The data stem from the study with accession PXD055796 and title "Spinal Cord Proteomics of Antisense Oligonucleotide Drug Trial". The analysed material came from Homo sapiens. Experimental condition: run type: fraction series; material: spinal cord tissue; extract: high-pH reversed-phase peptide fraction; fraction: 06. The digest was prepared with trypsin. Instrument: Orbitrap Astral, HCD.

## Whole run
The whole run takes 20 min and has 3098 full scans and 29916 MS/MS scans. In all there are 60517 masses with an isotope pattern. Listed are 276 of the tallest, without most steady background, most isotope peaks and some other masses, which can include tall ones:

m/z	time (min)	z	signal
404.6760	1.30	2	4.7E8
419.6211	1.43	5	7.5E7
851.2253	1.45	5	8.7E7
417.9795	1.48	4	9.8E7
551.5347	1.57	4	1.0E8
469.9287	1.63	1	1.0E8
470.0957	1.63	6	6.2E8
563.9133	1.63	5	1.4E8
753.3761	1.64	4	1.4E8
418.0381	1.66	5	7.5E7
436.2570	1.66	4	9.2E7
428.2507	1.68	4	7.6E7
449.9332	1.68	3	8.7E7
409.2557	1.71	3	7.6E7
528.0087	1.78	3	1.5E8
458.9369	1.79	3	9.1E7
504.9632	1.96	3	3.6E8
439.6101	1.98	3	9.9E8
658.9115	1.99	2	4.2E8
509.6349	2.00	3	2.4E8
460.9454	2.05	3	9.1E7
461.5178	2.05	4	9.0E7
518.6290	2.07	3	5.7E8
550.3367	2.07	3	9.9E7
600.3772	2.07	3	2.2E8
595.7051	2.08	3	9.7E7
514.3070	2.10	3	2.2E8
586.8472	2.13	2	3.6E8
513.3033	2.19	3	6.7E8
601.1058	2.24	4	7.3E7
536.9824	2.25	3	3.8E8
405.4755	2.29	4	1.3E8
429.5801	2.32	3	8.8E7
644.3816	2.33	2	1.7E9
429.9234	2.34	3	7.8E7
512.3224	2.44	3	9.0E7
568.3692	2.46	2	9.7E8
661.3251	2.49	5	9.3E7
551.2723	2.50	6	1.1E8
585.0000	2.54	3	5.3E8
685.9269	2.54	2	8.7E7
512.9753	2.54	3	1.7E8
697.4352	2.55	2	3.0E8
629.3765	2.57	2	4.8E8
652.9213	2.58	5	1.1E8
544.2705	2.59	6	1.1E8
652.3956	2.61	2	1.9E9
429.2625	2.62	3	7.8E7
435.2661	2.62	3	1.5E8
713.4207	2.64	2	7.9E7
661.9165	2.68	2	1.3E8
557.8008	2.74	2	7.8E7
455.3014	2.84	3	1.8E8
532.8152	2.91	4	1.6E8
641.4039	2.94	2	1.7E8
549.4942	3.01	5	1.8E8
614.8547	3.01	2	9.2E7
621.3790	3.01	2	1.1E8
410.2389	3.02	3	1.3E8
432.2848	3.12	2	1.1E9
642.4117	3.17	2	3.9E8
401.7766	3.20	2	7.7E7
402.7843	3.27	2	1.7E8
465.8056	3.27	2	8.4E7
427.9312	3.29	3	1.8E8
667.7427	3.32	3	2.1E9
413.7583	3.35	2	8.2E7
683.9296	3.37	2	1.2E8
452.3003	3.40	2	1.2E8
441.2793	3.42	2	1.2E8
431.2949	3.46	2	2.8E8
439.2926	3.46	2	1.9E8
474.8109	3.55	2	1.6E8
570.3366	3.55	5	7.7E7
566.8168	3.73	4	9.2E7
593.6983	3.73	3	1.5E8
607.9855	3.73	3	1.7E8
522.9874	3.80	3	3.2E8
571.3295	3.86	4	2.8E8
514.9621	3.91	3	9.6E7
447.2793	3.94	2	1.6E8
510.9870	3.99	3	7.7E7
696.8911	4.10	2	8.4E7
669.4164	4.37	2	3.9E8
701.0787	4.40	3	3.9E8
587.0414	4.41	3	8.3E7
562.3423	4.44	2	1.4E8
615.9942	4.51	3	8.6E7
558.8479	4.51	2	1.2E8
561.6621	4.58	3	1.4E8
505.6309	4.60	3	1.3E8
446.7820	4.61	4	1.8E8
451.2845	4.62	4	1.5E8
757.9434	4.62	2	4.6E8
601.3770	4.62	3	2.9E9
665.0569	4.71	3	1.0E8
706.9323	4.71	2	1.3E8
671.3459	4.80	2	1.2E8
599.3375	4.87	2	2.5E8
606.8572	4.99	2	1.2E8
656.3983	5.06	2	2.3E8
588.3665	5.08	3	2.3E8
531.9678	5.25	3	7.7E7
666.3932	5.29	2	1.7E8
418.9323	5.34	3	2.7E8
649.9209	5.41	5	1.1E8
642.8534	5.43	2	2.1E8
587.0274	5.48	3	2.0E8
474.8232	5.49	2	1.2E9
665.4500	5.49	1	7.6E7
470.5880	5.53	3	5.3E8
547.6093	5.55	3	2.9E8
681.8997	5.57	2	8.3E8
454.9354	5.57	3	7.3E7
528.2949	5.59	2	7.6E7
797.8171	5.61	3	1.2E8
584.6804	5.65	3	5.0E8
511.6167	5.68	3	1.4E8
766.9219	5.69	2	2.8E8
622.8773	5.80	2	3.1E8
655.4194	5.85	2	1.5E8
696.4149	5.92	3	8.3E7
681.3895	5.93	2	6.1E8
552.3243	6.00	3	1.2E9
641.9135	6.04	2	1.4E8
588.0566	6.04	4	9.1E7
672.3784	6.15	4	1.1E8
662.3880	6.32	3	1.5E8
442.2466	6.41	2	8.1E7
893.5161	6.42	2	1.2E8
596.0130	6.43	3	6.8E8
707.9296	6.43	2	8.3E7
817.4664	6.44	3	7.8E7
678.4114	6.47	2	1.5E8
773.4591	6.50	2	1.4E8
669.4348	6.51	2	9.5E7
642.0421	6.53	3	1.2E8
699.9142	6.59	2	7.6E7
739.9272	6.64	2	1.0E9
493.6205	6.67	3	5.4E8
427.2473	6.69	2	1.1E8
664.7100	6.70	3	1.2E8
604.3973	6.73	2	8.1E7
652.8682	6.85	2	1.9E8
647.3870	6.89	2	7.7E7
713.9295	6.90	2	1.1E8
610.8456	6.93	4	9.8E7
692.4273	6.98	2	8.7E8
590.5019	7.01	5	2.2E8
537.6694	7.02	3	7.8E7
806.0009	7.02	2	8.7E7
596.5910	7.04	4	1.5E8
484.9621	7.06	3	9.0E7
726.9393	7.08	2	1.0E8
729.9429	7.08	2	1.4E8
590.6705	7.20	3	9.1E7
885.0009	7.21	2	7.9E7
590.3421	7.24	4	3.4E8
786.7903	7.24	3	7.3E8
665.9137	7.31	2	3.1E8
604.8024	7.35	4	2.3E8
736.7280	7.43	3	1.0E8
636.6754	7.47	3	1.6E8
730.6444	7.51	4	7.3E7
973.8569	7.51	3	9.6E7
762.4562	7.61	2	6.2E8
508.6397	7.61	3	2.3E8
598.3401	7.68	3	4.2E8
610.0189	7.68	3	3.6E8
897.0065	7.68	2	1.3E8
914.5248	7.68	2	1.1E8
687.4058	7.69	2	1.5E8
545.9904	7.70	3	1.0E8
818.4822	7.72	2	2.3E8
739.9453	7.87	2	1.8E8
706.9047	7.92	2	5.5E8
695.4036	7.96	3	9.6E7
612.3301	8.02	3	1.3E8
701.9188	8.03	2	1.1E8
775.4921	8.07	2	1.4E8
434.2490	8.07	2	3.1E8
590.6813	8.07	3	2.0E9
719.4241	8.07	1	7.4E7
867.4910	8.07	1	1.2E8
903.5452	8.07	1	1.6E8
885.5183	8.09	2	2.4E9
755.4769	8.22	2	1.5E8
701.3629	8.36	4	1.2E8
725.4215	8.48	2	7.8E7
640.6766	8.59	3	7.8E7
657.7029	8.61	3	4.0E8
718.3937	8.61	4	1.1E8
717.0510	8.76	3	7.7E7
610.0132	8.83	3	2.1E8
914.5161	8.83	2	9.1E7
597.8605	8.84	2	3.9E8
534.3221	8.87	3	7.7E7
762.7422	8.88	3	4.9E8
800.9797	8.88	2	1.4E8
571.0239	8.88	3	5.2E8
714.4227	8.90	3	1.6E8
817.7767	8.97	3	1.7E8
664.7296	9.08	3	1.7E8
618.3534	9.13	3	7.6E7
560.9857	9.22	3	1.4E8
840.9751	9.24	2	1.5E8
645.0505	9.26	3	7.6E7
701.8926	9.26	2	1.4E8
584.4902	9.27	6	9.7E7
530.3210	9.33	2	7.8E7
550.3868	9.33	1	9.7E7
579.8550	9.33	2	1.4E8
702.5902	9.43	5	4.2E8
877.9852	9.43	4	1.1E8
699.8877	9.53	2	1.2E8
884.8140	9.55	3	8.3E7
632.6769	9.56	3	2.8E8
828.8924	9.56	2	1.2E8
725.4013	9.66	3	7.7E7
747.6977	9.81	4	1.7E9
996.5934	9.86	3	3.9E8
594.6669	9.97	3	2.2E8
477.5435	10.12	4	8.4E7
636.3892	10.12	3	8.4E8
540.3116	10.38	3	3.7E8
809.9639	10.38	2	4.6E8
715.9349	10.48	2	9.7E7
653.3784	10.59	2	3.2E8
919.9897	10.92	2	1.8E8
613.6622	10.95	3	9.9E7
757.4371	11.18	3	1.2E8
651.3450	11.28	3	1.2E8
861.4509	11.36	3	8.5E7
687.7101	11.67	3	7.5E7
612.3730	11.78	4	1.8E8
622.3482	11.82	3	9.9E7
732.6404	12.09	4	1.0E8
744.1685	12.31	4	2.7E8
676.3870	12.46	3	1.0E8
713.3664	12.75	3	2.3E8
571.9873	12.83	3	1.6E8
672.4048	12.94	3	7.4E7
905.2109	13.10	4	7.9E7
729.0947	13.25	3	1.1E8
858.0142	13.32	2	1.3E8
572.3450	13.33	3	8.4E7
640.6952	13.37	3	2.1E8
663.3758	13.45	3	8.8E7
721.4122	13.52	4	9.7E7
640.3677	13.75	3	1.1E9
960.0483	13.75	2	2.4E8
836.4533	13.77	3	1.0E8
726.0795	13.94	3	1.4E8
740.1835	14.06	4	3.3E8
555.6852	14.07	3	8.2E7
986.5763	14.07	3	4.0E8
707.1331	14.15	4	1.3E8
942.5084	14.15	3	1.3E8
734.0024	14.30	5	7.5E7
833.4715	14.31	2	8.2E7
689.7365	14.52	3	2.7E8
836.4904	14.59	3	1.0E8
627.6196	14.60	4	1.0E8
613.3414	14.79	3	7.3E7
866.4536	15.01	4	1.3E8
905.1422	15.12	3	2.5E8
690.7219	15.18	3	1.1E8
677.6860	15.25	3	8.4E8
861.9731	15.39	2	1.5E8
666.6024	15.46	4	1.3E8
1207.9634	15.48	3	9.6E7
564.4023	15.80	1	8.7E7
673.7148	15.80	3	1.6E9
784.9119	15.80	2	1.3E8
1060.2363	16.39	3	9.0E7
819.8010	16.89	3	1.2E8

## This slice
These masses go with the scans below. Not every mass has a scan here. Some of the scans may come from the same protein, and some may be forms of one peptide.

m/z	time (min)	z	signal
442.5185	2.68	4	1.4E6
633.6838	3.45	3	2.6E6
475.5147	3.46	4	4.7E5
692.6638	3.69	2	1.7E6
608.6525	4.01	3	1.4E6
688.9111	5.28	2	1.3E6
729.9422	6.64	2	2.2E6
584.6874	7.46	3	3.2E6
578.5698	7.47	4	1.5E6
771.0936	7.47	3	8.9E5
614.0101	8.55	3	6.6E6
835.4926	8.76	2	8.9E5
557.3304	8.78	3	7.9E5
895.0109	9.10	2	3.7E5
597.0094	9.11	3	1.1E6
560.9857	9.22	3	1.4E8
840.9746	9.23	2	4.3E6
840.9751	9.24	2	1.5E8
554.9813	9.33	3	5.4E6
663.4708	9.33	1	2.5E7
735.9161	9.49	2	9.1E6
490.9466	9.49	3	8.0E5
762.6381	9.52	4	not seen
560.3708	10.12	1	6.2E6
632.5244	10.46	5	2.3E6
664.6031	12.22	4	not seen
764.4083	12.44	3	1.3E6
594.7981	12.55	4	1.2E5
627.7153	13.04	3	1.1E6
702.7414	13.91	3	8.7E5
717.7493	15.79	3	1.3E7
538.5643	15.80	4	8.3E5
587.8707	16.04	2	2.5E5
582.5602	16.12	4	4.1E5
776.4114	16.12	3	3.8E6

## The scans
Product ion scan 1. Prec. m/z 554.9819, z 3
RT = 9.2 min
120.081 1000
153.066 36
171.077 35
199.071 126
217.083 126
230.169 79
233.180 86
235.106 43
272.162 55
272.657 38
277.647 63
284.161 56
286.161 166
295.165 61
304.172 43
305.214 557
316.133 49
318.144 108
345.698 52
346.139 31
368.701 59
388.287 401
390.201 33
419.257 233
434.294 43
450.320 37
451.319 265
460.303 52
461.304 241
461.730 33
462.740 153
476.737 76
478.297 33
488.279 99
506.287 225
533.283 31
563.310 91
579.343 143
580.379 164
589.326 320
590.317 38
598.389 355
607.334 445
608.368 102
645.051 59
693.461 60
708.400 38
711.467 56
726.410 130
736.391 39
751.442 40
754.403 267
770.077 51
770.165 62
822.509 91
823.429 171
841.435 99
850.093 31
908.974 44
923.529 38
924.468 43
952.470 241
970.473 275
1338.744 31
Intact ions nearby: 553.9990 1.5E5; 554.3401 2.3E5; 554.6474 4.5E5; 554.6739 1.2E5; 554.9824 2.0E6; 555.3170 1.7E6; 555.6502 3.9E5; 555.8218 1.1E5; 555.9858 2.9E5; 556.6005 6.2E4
Peak annotations: no ion series assigned
Peptide candidates: no peptide assigned

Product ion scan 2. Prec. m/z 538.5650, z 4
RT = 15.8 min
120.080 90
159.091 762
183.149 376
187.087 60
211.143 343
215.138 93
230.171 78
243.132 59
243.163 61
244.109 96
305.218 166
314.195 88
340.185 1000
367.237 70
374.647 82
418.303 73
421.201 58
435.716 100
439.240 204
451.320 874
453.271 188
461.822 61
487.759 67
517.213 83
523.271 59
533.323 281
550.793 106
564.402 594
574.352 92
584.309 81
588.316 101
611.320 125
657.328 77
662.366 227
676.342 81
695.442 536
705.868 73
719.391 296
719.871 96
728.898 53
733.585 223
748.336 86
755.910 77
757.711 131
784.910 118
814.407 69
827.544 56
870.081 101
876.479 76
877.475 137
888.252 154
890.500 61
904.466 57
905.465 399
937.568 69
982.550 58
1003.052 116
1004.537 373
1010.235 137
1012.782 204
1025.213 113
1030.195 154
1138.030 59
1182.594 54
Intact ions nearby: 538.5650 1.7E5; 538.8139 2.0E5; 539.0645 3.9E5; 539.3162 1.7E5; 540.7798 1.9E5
Peak annotations: 451.320 y1 +K(tmtpro); 564.402 y2 +I; 695.442 y3 +M; 937.568 y5 +EI; 574.352 y7^2 +PL; 418.303 b1 +(tmtpro)-L; 533.323 b2 +D; 662.366 b3 +E; 719.391 b4 +G; 905.465 b5 +W; 1004.537 b6 +V; 877.475 a5; 183.149 int PL-CO; 211.143 int PL; 215.138 int LE-CO; 243.132 int LE; 244.109 int GW; 340.185 int PLE; 453.271 int PLEI; 584.309 int PLEIM; 159.091 immonium W
Peptide candidates:
  (tmtpro)-LDEGWVPLEIMIK(tmtpro) (99%)
From: Lupus La protein (SSB, P05455)

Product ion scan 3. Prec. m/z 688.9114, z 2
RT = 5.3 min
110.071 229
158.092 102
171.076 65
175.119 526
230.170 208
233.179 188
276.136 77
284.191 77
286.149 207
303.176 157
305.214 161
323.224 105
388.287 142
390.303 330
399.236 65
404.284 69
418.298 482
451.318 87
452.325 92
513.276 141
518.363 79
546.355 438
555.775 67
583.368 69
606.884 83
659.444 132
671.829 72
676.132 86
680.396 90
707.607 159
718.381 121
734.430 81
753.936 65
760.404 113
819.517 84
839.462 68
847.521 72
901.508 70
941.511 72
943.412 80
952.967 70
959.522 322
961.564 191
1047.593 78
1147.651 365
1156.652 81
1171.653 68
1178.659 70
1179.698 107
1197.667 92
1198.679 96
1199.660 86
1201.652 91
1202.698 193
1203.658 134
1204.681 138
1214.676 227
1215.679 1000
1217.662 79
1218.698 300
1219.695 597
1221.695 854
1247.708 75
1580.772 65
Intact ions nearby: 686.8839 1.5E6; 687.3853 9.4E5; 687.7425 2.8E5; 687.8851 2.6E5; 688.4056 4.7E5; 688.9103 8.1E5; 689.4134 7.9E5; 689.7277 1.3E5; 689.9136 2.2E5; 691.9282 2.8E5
Peak annotations: 175.119 y1 +R; 303.176 y2 +Q; 718.381 y6; 959.522 y8 +QI; 418.298 b1 +(tmtpro)-L; 546.355 b2 +Q; 659.444 b3 +I; 847.521 b5 +ST; 961.564 b6 +N; 1202.698 b8 +LQ; 158.092 y1-NH3; 286.149 y2-NH3; 399.236 y3-NH3; 513.276 y4-NH3; 941.511 y8-H2O; 390.303 a1; 518.363 a2; 680.396 parent-NH3^2; 305.214 whole tag
Peptide candidates:
  (tmtpro)-LQISTNLQR (99%)
From: DNA repair protein RAD50 (RAD50, Q92878)

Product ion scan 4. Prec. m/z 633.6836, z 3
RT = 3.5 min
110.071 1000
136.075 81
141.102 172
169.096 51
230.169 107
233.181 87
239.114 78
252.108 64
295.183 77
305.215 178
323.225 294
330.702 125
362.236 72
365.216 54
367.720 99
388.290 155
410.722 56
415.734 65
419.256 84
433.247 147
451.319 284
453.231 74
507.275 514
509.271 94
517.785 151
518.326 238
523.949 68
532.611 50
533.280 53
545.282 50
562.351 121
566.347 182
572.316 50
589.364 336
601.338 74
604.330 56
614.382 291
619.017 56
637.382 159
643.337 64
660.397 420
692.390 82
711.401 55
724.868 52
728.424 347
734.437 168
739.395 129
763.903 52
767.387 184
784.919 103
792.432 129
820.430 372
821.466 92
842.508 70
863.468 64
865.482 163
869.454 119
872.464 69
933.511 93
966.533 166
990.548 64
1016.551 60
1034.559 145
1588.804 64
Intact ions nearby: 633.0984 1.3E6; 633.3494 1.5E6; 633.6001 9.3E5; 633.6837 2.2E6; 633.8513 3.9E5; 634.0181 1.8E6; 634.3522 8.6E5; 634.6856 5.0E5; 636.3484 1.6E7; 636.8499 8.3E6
Peak annotations: 451.319 y1 +K(tmtpro); 614.382 y2 +Y; 728.424 y3 +N; 865.482 y4 +H; 433.247 y4^2; 966.533 y5 +T; 362.236 b1 +(tmtpro)-G; 419.256 b2 +G; 518.326 b3 +V; 589.364 b4 +A; 660.397 b5 +A; 820.430 b6 +C(cam); 933.511 b7 +I; 1034.559 b8 +T; 643.337 b10^2 +HN; 724.868 b11^2 +Y; 711.401 y3-NH3; 1016.551 b8-H2O; 792.432 a6; 239.114 int TH; 252.108 int HN; 110.071 immonium H; 136.075 immonium Y; 305.215 whole tag
Peptide candidates:
  (tmtpro)-GGVAAC(cam)ITHNYK(tmtpro) (99%)
From: Sacsin (SACS, Q9NZJ4)

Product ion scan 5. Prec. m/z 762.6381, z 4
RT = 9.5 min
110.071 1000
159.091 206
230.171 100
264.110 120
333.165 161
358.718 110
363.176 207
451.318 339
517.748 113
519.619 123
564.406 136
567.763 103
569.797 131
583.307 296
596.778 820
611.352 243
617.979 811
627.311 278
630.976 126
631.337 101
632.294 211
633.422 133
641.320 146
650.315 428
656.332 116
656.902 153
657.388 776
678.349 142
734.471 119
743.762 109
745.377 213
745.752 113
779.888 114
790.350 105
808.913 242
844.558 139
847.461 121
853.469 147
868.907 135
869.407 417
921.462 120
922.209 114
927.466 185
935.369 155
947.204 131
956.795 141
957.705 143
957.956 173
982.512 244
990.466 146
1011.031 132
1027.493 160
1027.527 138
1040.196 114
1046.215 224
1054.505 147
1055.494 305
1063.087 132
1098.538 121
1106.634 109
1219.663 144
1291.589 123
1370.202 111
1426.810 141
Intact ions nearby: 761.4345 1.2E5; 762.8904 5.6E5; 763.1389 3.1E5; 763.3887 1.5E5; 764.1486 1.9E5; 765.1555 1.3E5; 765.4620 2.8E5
Peak annotations: 451.318 y1 +K(tmtpro); 611.352 y2 +C(cam); 853.469 y4 +EL; 982.512 y5 +E; 779.888 y11^2; 869.407 b5; 1055.494 b6 +W; 596.778 b7^2 +H; 632.294 b8^2 +A; 745.377 b10^2 +II; 1027.493 a6; 264.110 int GHS(-h2o); 363.176 int GHS(-h2o)V; 110.071 immonium H; 159.091 immonium W
Peptide candidates:
  (tmtpro)-C(cam)EAFGWHAIIVDGHS(-h2o)VEELC(cam)K(tmtpro) (45%)
  (tmtpro)-C(cam)EAFGWHAIIVD(-h2o)GHSVEELC(cam)K(tmtpro) (40%)
From: Transketolase (TKT, P29401)

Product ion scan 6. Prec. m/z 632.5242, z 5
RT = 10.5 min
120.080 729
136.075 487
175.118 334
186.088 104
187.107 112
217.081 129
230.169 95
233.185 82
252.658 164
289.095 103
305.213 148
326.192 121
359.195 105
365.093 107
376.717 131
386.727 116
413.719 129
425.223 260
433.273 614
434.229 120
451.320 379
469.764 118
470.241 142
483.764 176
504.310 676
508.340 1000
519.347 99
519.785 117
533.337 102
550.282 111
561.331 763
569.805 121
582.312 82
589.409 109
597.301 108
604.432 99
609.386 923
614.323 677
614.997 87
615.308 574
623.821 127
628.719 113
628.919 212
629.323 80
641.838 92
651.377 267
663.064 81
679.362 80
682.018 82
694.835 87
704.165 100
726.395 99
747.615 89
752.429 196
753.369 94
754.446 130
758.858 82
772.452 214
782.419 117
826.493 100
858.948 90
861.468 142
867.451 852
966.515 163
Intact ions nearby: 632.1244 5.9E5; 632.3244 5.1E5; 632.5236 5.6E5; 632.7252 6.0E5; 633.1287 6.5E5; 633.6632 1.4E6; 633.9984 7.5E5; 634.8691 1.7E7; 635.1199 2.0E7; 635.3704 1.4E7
Peak annotations: 451.320 y1 +K(tmtpro); 508.340 y2 +G; 609.386 y3 +T; 772.452 y4 +Y; 386.727 y4^2; 433.273 b1 +(tmtpro)-Q; 504.310 b2 +A; 651.377 b3 +F; 752.429 b4 +T; 867.451 b5 +D; 966.515 b6 +V; 754.446 y4-H2O; 694.835 y11-H2O^2; 628.719 parent-NH3^5; 186.088 int GQ; 217.081 int TD; 289.095 int AC(cam)G; 365.093 int C(cam)GM(ox); 120.080 immonium F; 136.075 immonium Y; 305.213 whole tag; 628.919 parent-NH3^5 13C
Peptide candidates:
  (tmtpro)-QAFTDVATGSLGQGLGAAC(cam)GM(ox)AYTGK(tmtpro) with an M+2 precursor (90%)
From: Transketolase (TKT, P29401)

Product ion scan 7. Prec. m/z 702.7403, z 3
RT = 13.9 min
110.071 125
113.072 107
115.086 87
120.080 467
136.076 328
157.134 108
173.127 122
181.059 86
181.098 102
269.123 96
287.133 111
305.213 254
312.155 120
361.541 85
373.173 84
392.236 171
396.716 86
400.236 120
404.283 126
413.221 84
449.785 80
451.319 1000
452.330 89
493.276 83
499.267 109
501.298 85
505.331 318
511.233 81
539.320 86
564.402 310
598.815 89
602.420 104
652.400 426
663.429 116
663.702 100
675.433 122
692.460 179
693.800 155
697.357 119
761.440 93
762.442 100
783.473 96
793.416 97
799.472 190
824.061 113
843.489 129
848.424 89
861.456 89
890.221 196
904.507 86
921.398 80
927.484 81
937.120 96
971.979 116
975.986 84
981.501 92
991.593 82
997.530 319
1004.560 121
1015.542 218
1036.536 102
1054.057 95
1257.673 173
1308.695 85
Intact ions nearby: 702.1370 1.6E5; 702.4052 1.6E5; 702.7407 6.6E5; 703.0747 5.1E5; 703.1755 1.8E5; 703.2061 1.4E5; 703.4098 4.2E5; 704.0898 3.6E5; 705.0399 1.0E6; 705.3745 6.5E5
Peak annotations: 451.319 y1 +K(tmtpro); 564.402 y2 +L; 505.331 b2 +(tmtpro)-TV; 652.400 b3 +F; 799.472 b4 +F; 1015.542 b6 +ES; 1257.673 b8 +LE; 675.433 y3-H2O; 997.530 b6-H2O; 120.080 immonium F; 305.213 whole tag
Peptide candidates:
  (tmtpro)-TVFFESLERQ(deam)LK(tmtpro) (60%)
  (tmtpro)-TVFFESLERQLK(tmtpro) with an M+1 precursor (30%)
From: Ubiquitin-like modifier-activating enzyme 6 (UBA6, A0AVT1)

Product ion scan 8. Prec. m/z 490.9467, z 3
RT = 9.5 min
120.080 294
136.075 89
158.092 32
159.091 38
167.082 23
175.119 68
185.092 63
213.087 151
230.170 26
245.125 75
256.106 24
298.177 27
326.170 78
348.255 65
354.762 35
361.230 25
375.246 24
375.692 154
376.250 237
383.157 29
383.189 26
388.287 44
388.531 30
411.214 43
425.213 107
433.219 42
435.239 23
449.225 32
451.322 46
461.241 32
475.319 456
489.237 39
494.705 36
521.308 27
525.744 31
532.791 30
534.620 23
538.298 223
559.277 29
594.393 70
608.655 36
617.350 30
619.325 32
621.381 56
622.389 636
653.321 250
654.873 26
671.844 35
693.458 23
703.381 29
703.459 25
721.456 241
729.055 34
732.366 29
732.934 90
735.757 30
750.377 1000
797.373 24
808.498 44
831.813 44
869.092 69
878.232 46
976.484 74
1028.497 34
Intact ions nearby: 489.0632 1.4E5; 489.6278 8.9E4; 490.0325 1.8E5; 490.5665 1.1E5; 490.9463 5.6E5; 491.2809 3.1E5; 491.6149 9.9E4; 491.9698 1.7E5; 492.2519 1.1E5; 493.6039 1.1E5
Peak annotations: 175.119 y1 +R; 425.213 y3 +YS; 538.298 y4 +I; 653.321 y5 +D; 750.377 y6 +P; 375.692 y6^2; 376.250 b1 +(tmtpro)-A; 475.319 b2 +V; 622.389 b3 +F; 721.456 b4 +V; 158.092 y1-NH3; 245.125 y2-NH3; 732.366 y6-H2O; 348.255 a1; 594.393 a3; 693.458 a4; 185.092 int PD-CO; 213.087 int PD; 326.170 int PDI; 489.237 int PDIY; 120.080 immonium F; 136.075 immonium Y
Peptide candidates:
  (tmtpro)-AVFVPDIYSR (99%)
From: E3 UFM1-protein ligase 1 (UFL1, O94874)

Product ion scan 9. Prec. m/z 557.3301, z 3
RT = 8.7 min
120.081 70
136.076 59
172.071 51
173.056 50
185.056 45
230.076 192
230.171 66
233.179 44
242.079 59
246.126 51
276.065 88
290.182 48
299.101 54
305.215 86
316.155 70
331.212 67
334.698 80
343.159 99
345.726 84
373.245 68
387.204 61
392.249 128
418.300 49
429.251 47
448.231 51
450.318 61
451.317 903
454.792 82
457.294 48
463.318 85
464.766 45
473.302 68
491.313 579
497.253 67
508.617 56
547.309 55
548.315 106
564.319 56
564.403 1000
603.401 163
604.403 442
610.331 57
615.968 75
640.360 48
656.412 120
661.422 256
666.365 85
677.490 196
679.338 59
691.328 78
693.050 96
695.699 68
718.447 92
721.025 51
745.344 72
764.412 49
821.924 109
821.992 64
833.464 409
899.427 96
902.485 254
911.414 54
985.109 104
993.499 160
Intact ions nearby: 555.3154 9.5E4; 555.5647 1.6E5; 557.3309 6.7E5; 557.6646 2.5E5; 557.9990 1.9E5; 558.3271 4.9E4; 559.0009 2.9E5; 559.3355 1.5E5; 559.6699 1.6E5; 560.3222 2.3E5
Peak annotations: 451.317 y1 +K(tmtpro); 564.403 y2 +L; 677.490 y3 +L; 392.249 b1 +(tmtpro)-S; 491.313 b2 +V; 604.403 b3 +L; 661.422 b4 +G; 718.447 b5 +G; 833.464 b6 +D; 993.499 b7 +C(cam); 473.302 b2-H2O; 463.318 a2; 173.056 int GD; 230.076 int GGD; 276.065 int DC(cam); 387.204 int C(cam)LL; 305.215 whole tag
Peptide candidates:
  (tmtpro)-SVLGGDC(cam)LLK(tmtpro) (99%)
From: Tyrosine-protein kinase CSK (CSK, P41240)

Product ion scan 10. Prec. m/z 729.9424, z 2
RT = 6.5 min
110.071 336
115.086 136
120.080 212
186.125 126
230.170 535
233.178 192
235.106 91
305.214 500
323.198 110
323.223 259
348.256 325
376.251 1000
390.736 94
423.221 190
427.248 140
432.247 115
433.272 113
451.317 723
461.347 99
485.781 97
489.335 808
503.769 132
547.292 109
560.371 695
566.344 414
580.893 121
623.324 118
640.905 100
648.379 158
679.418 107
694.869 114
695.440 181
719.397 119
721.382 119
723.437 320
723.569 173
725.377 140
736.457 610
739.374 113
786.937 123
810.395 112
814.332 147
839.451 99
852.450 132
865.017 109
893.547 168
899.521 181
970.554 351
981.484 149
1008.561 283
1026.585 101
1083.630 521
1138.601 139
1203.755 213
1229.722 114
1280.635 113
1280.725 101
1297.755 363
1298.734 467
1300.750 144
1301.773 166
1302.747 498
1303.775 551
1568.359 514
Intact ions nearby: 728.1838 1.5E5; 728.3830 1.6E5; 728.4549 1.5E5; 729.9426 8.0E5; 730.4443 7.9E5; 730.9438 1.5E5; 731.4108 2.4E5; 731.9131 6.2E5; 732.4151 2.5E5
Peak annotations: 451.317 y1 +K(tmtpro); 566.344 y2 +D; 679.418 y3 +L; 736.457 y4 +G; 899.521 y5 +Y; 970.554 y6 +A; 485.781 y6^2; 1083.630 y7 +I; 376.251 b1 +(tmtpro)-A; 489.335 b2 +I; 560.371 b3 +A; 723.437 b4 +Y; 893.547 b6 +GL; 1008.561 b7 +D; 348.256 a1; 461.347 a2; 695.440 a4; 235.106 int AY; 305.214 whole tag
Peptide candidates:
  (tmtpro)-AIAYGLDK(tmtpro) (65%)
  (tmtpro)-ALAYGLDK(tmtpro) (30%)
From: Heat shock cognate 71 kDa protein (HSPA8, P11142) (or a close relative)

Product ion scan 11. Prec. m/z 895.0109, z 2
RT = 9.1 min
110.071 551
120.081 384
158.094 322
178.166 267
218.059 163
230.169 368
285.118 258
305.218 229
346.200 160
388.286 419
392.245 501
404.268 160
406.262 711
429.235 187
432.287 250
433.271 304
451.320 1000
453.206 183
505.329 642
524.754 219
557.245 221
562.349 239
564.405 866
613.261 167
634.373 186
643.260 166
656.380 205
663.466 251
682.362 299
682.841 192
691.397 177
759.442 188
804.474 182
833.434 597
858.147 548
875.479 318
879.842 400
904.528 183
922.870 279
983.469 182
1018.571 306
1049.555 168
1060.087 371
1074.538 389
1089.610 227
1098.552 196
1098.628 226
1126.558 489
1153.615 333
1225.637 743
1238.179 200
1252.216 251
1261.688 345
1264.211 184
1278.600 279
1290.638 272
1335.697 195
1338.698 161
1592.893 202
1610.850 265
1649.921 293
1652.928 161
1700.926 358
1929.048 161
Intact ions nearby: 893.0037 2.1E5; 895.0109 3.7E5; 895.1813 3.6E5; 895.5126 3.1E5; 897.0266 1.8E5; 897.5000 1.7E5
Peak annotations: 451.320 y1 +K(tmtpro); 564.405 y2 +I; 663.466 y3 +V; 1098.628 y6 +C(cam)FQ; 392.245 b1 +(tmtpro)-S; 505.329 b2 +L; 634.373 b3 +E; 691.397 b4 +G; 1126.558 b7 +C(cam)FQ; 1225.637 b8 +V; 1338.698 b9 +I; 1098.552 a7; 120.081 immonium F
Peptide candidates:
  (tmtpro)-SLEGC(cam)FQVIK(tmtpro) (99%)
From: Ubiquitin-like modifier-activating enzyme 6 (UBA6, A0AVT1)

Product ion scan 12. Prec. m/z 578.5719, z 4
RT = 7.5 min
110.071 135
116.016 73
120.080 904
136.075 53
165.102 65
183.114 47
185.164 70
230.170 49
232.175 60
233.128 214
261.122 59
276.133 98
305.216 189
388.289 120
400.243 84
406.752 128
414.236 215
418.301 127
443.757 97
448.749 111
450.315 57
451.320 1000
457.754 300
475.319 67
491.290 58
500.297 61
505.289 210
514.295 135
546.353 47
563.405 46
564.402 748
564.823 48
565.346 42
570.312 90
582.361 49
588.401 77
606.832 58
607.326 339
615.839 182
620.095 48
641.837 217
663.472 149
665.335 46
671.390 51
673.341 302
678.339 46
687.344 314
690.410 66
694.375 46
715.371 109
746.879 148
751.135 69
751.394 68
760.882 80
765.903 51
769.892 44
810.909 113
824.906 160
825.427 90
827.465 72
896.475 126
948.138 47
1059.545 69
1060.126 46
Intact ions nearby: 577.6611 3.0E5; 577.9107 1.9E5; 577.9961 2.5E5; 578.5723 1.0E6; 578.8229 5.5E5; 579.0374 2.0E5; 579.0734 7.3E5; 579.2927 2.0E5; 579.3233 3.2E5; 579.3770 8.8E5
Relative to scan 11, the neutral mass is about 522.25 Da heavier. The peaks in common include scan 11's y1, y2 and y3.
Peak annotations: 451.320 y1 +K(tmtpro); 564.402 y2 +I; 663.472 y3 +V; 418.301 b1 +(tmtpro)-I; 546.353 b2 +Q; 690.410 b4 +SG; 827.465 b5 +H; 414.236 b5^2; 457.754 b6^2 +S; 514.295 b7^2 +L; 607.326 b9^2 +EG; 687.344 b10^2 +C(cam); 760.882 b11^2 +F; 824.906 b12^2 +Q; 448.749 b6-H2O^2; 505.289 b7-H2O^2; 678.339 b10-H2O^2; 276.133 int FQ; 110.071 immonium H; 120.080 immonium F; 305.216 whole tag
Peptide candidates:
  (tmtpro)-IQSGHSLEGC(cam)FQVIK(tmtpro) (99%)
From: Ubiquitin-like modifier-activating enzyme 6 (UBA6, A0AVT1)

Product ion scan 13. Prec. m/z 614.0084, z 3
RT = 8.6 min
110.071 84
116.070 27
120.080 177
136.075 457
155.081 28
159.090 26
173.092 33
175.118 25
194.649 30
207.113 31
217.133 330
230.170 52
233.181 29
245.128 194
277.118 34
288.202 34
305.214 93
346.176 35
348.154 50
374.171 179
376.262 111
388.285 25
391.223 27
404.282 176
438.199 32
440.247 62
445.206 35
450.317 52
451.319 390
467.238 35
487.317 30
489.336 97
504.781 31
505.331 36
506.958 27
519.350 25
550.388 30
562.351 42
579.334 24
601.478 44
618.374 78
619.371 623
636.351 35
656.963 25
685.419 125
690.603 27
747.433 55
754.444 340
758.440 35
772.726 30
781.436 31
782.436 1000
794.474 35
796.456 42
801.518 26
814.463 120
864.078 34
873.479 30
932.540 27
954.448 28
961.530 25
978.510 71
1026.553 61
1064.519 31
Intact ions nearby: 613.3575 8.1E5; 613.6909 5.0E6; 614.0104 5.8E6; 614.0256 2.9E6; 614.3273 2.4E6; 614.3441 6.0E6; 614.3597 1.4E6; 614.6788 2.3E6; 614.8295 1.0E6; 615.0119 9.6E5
Peak annotations: 451.319 y1 +K(tmtpro); 685.419 y3 +AY; 814.463 y4 +E; 961.530 y5 +F; 404.282 b1 +(tmtpro)-V; 505.331 b2 +T; 562.351 b3 +G; 619.371 b4 +G; 782.436 b5 +Y; 1026.553 b7 +PF; 796.456 y4-H2O; 487.317 b2-H2O; 754.444 a5; 217.133 int PF-CO; 245.128 int PF; 277.118 int FE; 348.154 int FEA; 374.171 int PFE; 445.206 int PFEA; 120.080 immonium F; 136.075 immonium Y; 305.214 whole tag
Peptide candidates:
  (tmtpro)-VTGGYPFEAYK(tmtpro) (99%)
From: Ubiquitin-like modifier-activating enzyme 6 (UBA6, A0AVT1)

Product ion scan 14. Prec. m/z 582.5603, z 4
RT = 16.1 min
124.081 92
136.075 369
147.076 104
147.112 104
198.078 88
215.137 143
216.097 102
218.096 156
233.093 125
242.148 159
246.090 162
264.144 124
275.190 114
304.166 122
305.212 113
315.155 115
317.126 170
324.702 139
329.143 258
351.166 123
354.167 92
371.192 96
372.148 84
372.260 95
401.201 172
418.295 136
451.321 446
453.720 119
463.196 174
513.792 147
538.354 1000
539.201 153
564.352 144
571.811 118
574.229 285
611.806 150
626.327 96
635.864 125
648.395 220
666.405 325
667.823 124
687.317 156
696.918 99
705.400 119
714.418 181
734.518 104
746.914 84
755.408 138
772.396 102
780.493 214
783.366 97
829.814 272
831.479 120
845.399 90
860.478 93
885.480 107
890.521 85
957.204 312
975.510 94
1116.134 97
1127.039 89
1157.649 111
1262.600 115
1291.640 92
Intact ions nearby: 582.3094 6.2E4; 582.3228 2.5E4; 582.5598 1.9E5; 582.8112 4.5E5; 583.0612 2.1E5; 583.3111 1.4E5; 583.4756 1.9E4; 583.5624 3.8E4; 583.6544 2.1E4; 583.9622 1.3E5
Peak annotations: 451.321 y1 +K(tmtpro); 538.354 y2 +S; 666.405 y3 +Q; 1157.649 y7; 635.864 y8^2 +I; 246.090 b2 +NM; 317.126 b3 +A; 574.229 b5 +EQ; 687.317 b6 +I; 648.395 y3-H2O; 324.702 y3-H2O^2; 890.521 y5-NH3; 755.408 y10-H2O^2; 783.366 b7-NH3; 218.096 a2; 329.143 int AEQ; 371.192 int EQI; 136.075 immonium Y; 305.212 whole tag
Peptide candidates:
  NMAEQIIQEIYSQIQSK(tmtpro) (99%)
From: Transketolase (TKT, P29401)

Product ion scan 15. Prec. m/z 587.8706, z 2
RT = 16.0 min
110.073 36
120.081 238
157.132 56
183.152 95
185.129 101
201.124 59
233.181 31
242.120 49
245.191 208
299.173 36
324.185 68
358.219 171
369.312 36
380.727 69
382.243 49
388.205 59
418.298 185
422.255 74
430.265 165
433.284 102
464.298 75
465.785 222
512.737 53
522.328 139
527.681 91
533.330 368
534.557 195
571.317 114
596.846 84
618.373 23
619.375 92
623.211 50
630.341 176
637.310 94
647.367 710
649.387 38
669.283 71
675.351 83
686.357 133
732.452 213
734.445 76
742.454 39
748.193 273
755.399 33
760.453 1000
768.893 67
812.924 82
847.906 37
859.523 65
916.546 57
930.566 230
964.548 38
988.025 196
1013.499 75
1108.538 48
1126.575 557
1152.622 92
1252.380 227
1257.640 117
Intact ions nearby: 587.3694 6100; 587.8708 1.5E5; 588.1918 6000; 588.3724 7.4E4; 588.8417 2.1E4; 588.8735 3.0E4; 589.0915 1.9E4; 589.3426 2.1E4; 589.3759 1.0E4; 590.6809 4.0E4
Peak annotations: 245.191 y2 +IL; 418.298 b1 +(tmtpro)-L; 533.330 b2 +D; 647.367 b3 +N; 760.453 b4 +L; 859.523 b5 +V; 930.566 b6 +A; 630.341 b3-NH3; 742.454 b4-H2O; 619.375 a3
Peptide candidates:
  (tmtpro)-LDNLVAIL (99%)
From: Transketolase (TKT, P29401)

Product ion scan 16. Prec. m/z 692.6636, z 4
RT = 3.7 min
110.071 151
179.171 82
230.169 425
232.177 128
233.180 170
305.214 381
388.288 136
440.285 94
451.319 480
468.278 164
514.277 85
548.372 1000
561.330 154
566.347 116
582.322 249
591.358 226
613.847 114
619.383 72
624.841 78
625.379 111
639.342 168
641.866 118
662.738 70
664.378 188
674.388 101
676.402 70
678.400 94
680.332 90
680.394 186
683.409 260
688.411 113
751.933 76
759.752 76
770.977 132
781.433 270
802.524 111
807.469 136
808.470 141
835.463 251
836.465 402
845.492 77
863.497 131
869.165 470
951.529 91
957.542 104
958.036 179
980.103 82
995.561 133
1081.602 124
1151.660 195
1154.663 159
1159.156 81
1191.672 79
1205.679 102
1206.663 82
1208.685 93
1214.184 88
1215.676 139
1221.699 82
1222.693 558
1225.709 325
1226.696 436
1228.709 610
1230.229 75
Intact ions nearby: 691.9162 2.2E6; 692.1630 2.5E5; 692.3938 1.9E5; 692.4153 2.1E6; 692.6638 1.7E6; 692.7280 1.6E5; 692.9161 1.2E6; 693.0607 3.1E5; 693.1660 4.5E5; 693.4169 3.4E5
Peak annotations: 451.319 y1 +K(tmtpro); 566.347 y2 +D; 680.394 y3 +N; 781.433 y4 +T; 995.561 y6 +TI; 770.977 y8^2 +K(tmtpro)I; 1226.696 b6; 613.847 b6^2; 591.358 b8^3 +K(tmtpro)I; 662.738 b10^3 +TI; 1208.685 b6-H2O; 305.214 whole tag
Peptide candidates:
  (tmtpro)-STGK(tmtpro)EN(deam)K(tmtpro)ITITNDK(tmtpro) with an M+1 precursor (65%)
From: Heat shock cognate 71 kDa protein (HSPA8, P11142) (or a close relative), if the peptide is right

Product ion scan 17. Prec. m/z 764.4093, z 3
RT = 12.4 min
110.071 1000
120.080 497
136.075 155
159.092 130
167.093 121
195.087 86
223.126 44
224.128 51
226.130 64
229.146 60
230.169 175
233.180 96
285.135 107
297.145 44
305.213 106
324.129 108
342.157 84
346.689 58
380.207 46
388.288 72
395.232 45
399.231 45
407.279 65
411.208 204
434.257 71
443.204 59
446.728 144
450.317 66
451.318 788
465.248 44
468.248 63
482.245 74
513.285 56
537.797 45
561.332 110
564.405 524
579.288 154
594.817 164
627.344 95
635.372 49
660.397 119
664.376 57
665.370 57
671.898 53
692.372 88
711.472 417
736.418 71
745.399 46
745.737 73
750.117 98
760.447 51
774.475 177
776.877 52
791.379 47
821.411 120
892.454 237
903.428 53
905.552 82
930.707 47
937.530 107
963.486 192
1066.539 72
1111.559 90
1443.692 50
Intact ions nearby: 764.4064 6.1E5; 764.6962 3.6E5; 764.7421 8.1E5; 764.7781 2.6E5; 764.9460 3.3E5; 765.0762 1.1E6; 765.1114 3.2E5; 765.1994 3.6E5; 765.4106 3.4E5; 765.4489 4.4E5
Peak annotations: 451.318 y1 +K(tmtpro); 564.405 y2 +L; 711.472 y3 +F; 905.552 y5 +GH; 465.248 b1 +(tmtpro)-C(cam); 579.288 b2 +N; 692.372 b3 +L; 821.411 b4 +E; 892.454 b5 +A; 963.486 b6 +A; 1443.692 b10; 664.376 a3; 167.093 int GH-CO; 195.087 int GH; 285.135 int HF; 324.129 int EGH; 342.157 int GHF; 110.071 immonium H; 120.080 immonium F; 305.213 whole tag
Peptide candidates:
  (tmtpro)-C(cam)NLEAAFFEGHFLK(tmtpro) (99%)
From: FHF complex subunit HOOK interacting protein 2A (FHIP2A, Q5W0V3)

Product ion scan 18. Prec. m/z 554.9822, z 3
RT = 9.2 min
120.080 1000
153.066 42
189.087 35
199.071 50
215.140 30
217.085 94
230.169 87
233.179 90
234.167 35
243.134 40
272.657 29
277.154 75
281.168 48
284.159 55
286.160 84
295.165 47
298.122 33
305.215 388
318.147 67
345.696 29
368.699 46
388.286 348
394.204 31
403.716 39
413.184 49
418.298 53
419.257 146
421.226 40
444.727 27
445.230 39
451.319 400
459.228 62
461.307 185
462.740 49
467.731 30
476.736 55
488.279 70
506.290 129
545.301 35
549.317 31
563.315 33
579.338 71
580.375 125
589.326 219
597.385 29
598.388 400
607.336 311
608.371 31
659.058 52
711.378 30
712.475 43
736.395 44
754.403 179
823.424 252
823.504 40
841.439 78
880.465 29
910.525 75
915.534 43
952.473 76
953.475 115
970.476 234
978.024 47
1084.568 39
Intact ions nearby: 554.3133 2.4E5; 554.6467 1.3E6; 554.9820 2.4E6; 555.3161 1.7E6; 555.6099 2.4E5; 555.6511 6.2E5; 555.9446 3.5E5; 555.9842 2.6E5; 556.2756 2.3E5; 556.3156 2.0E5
Peak annotations: 451.319 y1 +K(tmtpro); 598.388 y2 +F; 579.338 y7^2; 419.257 b1 +(tmtpro)-N; 506.290 b2 +S; 607.336 b3 +T; 754.403 b4 +F; 841.439 b5 +S; 952.473 b6 +E(-h2o); 580.375 y2-H2O; 488.279 b2-H2O; 589.326 b3-H2O; 736.395 b4-H2O; 823.424 b5-H2O; 189.087 int ST; 199.071 int SE(-h2o); 120.080 immonium F; 305.215 whole tag
Peptide candidates:
  (tmtpro)-NSTFSE(-h2o)IFK(tmtpro) (75%)
  (tmtpro)-NSTFS(-h2o)EIFK(tmtpro) (5%)
From: Transketolase (TKT, P29401), if the peptide is right

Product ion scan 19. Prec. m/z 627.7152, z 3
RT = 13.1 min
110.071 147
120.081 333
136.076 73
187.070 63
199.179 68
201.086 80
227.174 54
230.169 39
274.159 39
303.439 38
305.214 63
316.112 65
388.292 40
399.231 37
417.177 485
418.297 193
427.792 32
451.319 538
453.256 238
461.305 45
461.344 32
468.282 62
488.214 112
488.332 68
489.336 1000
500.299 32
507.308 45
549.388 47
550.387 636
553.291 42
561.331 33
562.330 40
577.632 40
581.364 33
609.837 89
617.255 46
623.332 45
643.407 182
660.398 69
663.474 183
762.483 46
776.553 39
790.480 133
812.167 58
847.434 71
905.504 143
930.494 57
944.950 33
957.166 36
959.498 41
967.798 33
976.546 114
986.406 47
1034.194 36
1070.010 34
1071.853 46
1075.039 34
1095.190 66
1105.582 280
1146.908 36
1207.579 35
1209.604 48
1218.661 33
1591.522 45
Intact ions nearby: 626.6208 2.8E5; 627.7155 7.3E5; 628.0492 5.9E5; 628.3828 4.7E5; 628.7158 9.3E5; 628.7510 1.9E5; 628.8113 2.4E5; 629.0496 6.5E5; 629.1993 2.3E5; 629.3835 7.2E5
Peak annotations: 451.319 y1 +K(tmtpro); 550.387 y2 +V; 663.474 y3 +I; 776.553 y4 +L; 418.297 b1 +(tmtpro)-L; 489.336 b2 +A; 643.407 b4 +PG; 790.480 b5 +F; 905.504 b6 +D; 976.546 b7 +A; 1105.582 b8 +E; 1218.661 b9 +L; 461.344 a2; 762.483 a5; 187.070 int DA; 199.179 int LI-CO; 201.086 int AE; 227.174 int LI; 316.112 int DAE; 417.177 int PGFD; 488.214 int PGFDA; 617.255 int PGFDAE; 120.081 immonium F; 305.214 whole tag
Peptide candidates:
  (tmtpro)-LAPGFDAELIVK(tmtpro) (99%)
From: Peptidyl-prolyl cis-trans isomerase FKBP9 (FKBP9, O95302) (or a close relative)

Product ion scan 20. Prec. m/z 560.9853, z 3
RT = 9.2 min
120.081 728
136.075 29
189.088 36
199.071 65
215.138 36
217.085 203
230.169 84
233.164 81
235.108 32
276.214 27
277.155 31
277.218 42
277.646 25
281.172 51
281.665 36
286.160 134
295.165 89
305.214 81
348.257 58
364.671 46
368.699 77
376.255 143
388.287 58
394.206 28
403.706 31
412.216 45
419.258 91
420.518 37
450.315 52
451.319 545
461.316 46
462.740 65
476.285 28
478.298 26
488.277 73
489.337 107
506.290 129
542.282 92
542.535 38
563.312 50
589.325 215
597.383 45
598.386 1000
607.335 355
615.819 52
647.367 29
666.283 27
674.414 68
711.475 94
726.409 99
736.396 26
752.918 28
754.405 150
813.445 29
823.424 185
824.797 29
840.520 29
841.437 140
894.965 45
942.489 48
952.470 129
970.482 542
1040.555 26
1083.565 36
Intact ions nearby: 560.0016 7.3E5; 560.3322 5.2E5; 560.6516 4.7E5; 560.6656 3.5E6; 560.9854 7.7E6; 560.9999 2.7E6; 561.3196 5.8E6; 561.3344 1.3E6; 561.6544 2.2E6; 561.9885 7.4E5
Peak annotations: 451.319 y1 +K(tmtpro); 598.386 y2 +F; 711.475 y3 +I; 840.520 y4 +E; 419.258 b1 +(tmtpro)-N; 506.290 b2 +S; 607.335 b3 +T; 754.405 b4 +F; 841.437 b5 +S; 970.482 b6 +E; 1083.565 b7 +I; 488.277 b2-H2O; 589.325 b3-H2O; 736.396 b4-H2O; 823.424 b5-H2O; 952.470 b6-H2O; 478.298 a2; 726.409 a4; 813.445 a5; 942.489 a6; 189.088 int ST; 235.108 int FS; 120.081 immonium F; 305.214 whole tag
Peptide candidates:
  (tmtpro)-NSTFSEIFK(tmtpro) (99%)
From: Transketolase (TKT, P29401)

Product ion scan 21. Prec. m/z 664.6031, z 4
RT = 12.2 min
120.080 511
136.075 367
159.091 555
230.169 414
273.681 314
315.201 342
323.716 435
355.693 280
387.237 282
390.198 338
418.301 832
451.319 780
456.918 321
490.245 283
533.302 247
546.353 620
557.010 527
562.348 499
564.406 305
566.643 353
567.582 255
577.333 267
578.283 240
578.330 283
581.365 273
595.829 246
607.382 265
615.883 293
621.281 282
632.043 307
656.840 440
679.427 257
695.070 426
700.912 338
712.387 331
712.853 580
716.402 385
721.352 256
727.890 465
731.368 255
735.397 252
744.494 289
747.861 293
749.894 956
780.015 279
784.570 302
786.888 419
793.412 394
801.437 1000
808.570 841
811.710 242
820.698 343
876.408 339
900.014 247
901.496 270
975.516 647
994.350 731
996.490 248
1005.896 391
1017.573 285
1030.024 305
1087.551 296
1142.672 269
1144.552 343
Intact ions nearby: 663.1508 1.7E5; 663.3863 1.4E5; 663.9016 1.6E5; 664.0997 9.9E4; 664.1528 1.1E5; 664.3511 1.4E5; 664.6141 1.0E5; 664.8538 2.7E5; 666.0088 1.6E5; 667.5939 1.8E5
Peak annotations: 975.516 y10; 418.301 b1 +(tmtpro)-I; 546.353 b2 +Q; 120.080 immonium F
Peptide candidates:
  (tmtpro)-IQTQMDVVNAFQSGSSIQGALR with an M+1 precursor (25%)
From: Isoform D of Plasma membrane calcium-transporting ATPase 1 (ATP2B1, P20020-1) (or a close relative), if the peptide is right

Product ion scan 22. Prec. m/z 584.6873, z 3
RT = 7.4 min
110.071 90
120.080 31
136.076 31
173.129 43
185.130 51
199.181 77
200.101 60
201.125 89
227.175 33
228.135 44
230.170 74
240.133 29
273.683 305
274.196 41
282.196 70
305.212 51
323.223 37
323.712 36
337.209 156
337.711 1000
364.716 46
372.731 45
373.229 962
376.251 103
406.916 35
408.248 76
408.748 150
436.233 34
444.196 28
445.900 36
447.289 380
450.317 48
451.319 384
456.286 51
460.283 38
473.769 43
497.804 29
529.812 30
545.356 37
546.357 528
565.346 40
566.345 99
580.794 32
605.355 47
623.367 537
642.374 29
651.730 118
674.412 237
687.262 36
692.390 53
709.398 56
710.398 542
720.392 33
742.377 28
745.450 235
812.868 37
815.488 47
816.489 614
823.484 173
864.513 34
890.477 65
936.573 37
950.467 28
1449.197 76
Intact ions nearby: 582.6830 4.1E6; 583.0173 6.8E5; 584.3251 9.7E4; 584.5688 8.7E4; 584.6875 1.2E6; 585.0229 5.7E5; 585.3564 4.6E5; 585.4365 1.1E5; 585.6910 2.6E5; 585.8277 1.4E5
Peak annotations: 451.319 y1 +K(tmtpro); 566.345 y2 +D; 623.367 y3 +G; 710.398 y4 +S; 823.484 y5 +L; 936.573 y6 +I; 376.251 b1 +(tmtpro)-A; 447.289 b2 +A; 546.357 b3 +V; 674.412 b4 +Q; 745.450 b5 +A; 816.489 b6 +A; 605.355 y3-H2O; 692.390 y4-H2O; 173.129 int LS-CO; 185.130 int AI; 199.181 int IL-CO; 200.101 int QA; 201.125 int LS; 227.175 int IL; 228.135 int VQ; 305.212 whole tag
Peptide candidates:
  (tmtpro)-AAVQAAILSGDK(tmtpro) (99%)
From: Heat shock cognate 71 kDa protein (HSPA8, P11142)

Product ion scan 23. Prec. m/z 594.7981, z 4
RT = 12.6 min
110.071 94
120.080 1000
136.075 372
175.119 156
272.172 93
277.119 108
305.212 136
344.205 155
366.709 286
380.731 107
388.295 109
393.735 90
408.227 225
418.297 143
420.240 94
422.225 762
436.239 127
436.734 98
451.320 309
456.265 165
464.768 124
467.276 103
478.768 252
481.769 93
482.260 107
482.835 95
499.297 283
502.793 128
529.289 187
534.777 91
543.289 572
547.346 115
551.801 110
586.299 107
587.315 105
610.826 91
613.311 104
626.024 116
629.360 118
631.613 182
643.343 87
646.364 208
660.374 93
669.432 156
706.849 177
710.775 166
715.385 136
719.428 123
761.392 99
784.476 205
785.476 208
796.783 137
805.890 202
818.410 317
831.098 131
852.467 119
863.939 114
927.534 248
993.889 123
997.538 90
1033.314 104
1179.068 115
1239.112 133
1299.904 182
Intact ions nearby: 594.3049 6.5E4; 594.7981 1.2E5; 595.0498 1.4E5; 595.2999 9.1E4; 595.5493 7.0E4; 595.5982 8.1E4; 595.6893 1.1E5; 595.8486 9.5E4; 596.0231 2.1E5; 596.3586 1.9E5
Peak annotations: 175.119 y1 +R; 272.172 y2 +P; 499.297 y4 +NL; 646.364 y5 +F; 761.392 y6 +D; 818.410 y7 +G; 418.297 b1 +(tmtpro)-I; 715.385 b3 +C(cam)H; 422.225 b4^2 +Q; 478.768 b5^2 +I; 543.289 b6^2 +E; 534.777 b6-NH3^2; 110.071 immonium H; 120.080 immonium F; 136.075 immonium Y; 305.212 whole tag
Peptide candidates:
  (tmtpro)-IC(cam)HQIEYYFGDFNLPR (99%)
From: Lupus La protein (SSB, P05455)

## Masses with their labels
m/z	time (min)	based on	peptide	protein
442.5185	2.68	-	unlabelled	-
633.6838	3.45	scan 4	(tmtpro)-GGVAAC(cam)ITHNYK(tmtpro)	SACS
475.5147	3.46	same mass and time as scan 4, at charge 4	(tmtpro)-GGVAAC(cam)ITHNYK(tmtpro)	SACS
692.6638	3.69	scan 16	(tmtpro)-STGK(tmtpro)EN(deam)K(tmtpro)ITITNDK(tmtpro) with an M+1 precursor (uncertain)	HSPA8 (or a close relative), if the peptide is right
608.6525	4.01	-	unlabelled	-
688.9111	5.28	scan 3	(tmtpro)-LQISTNLQR	RAD50
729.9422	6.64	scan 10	(tmtpro)-AIAYGLDK(tmtpro) (I or L uncertain)	HSPA8 (or a close relative)
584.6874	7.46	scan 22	(tmtpro)-AAVQAAILSGDK(tmtpro)	HSPA8
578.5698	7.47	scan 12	(tmtpro)-IQSGHSLEGC(cam)FQVIK(tmtpro)	UBA6
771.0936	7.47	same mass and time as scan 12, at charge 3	(tmtpro)-IQSGHSLEGC(cam)FQVIK(tmtpro)	UBA6
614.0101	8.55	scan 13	(tmtpro)-VTGGYPFEAYK(tmtpro)	UBA6
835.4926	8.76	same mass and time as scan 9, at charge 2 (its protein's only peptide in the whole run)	(tmtpro)-SVLGGDC(cam)LLK(tmtpro)	CSK (rests on one peptide)
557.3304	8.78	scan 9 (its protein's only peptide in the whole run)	(tmtpro)-SVLGGDC(cam)LLK(tmtpro)	CSK (rests on one peptide)
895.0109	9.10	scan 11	(tmtpro)-SLEGC(cam)FQVIK(tmtpro)	UBA6
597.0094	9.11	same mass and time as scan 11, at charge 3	(tmtpro)-SLEGC(cam)FQVIK(tmtpro)	UBA6
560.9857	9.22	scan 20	(tmtpro)-NSTFSEIFK(tmtpro)	TKT
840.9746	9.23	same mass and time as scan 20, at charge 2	(tmtpro)-NSTFSEIFK(tmtpro)	TKT
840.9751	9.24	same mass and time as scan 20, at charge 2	(tmtpro)-NSTFSEIFK(tmtpro)	TKT
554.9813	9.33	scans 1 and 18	(tmtpro)-NSTFSE(-h2o)IFK(tmtpro) (uncertain)	TKT, if the peptide is right
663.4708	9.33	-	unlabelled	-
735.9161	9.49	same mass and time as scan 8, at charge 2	(tmtpro)-AVFVPDIYSR	UFL1
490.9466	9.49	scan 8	(tmtpro)-AVFVPDIYSR	UFL1
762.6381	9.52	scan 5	(tmtpro)-C(cam)EAFGWHAIIVDGHS(-h2o)VEELC(cam)K(tmtpro) (site uncertain)	TKT
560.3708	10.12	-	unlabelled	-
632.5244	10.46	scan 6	(tmtpro)-QAFTDVATGSLGQGLGAAC(cam)GM(ox)AYTGK(tmtpro) with an M+2 precursor	TKT
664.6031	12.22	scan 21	(tmtpro)-IQTQMDVVNAFQSGSSIQGALR with an M+1 precursor (only a guess)	ATP2B1 (or a close relative), if the peptide is right
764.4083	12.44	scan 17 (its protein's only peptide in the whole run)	(tmtpro)-C(cam)NLEAAFFEGHFLK(tmtpro)	FHIP2A (rests on one peptide)
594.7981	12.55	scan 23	(tmtpro)-IC(cam)HQIEYYFGDFNLPR	SSB
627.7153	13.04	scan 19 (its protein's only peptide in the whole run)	(tmtpro)-LAPGFDAELIVK(tmtpro)	FKBP9 (or a close relative) (rests on one peptide)
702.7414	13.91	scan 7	(tmtpro)-TVFFESLERQ(deam)LK(tmtpro) (uncertain)	UBA6
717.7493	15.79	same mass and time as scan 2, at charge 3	(tmtpro)-LDEGWVPLEIMIK(tmtpro)	SSB
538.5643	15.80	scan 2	(tmtpro)-LDEGWVPLEIMIK(tmtpro)	SSB
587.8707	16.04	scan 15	(tmtpro)-LDNLVAIL	TKT
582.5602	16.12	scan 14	NMAEQIIQEIYSQIQSK(tmtpro)	TKT
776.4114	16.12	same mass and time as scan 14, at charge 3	NMAEQIIQEIYSQIQSK(tmtpro)	TKT

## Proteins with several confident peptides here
- Scans 2 and 23: 2 peptides of Lupus La protein (SSB, P05455). These scans cover residues 17-32 and 42-54 of its 408 residues.
- Scans 5, 6, 14, 15 and 20: 5 peptides of Transketolase (TKT, P29401). These scans cover residues 115-140, 175-182, 206-226, 265-281 and 344-352 of its 623 residues. Scan 18 may belong here too.
- Scans 7, 11, 12 and 13: 4 peptides of Ubiquitin-like modifier-activating enzyme 6 (UBA6, A0AVT1). These scans cover residues 296-307, 673-687 and 912-922 of its 1052 residues.
- Scans 10 and 22: 2 peptides of Heat shock cognate 71 kDa protein (HSPA8, P11142). These scans cover residues 180-187 and 373-384 of its 646 residues. 1 of the peptides could also come from a close relative. Scan 16 may belong here too.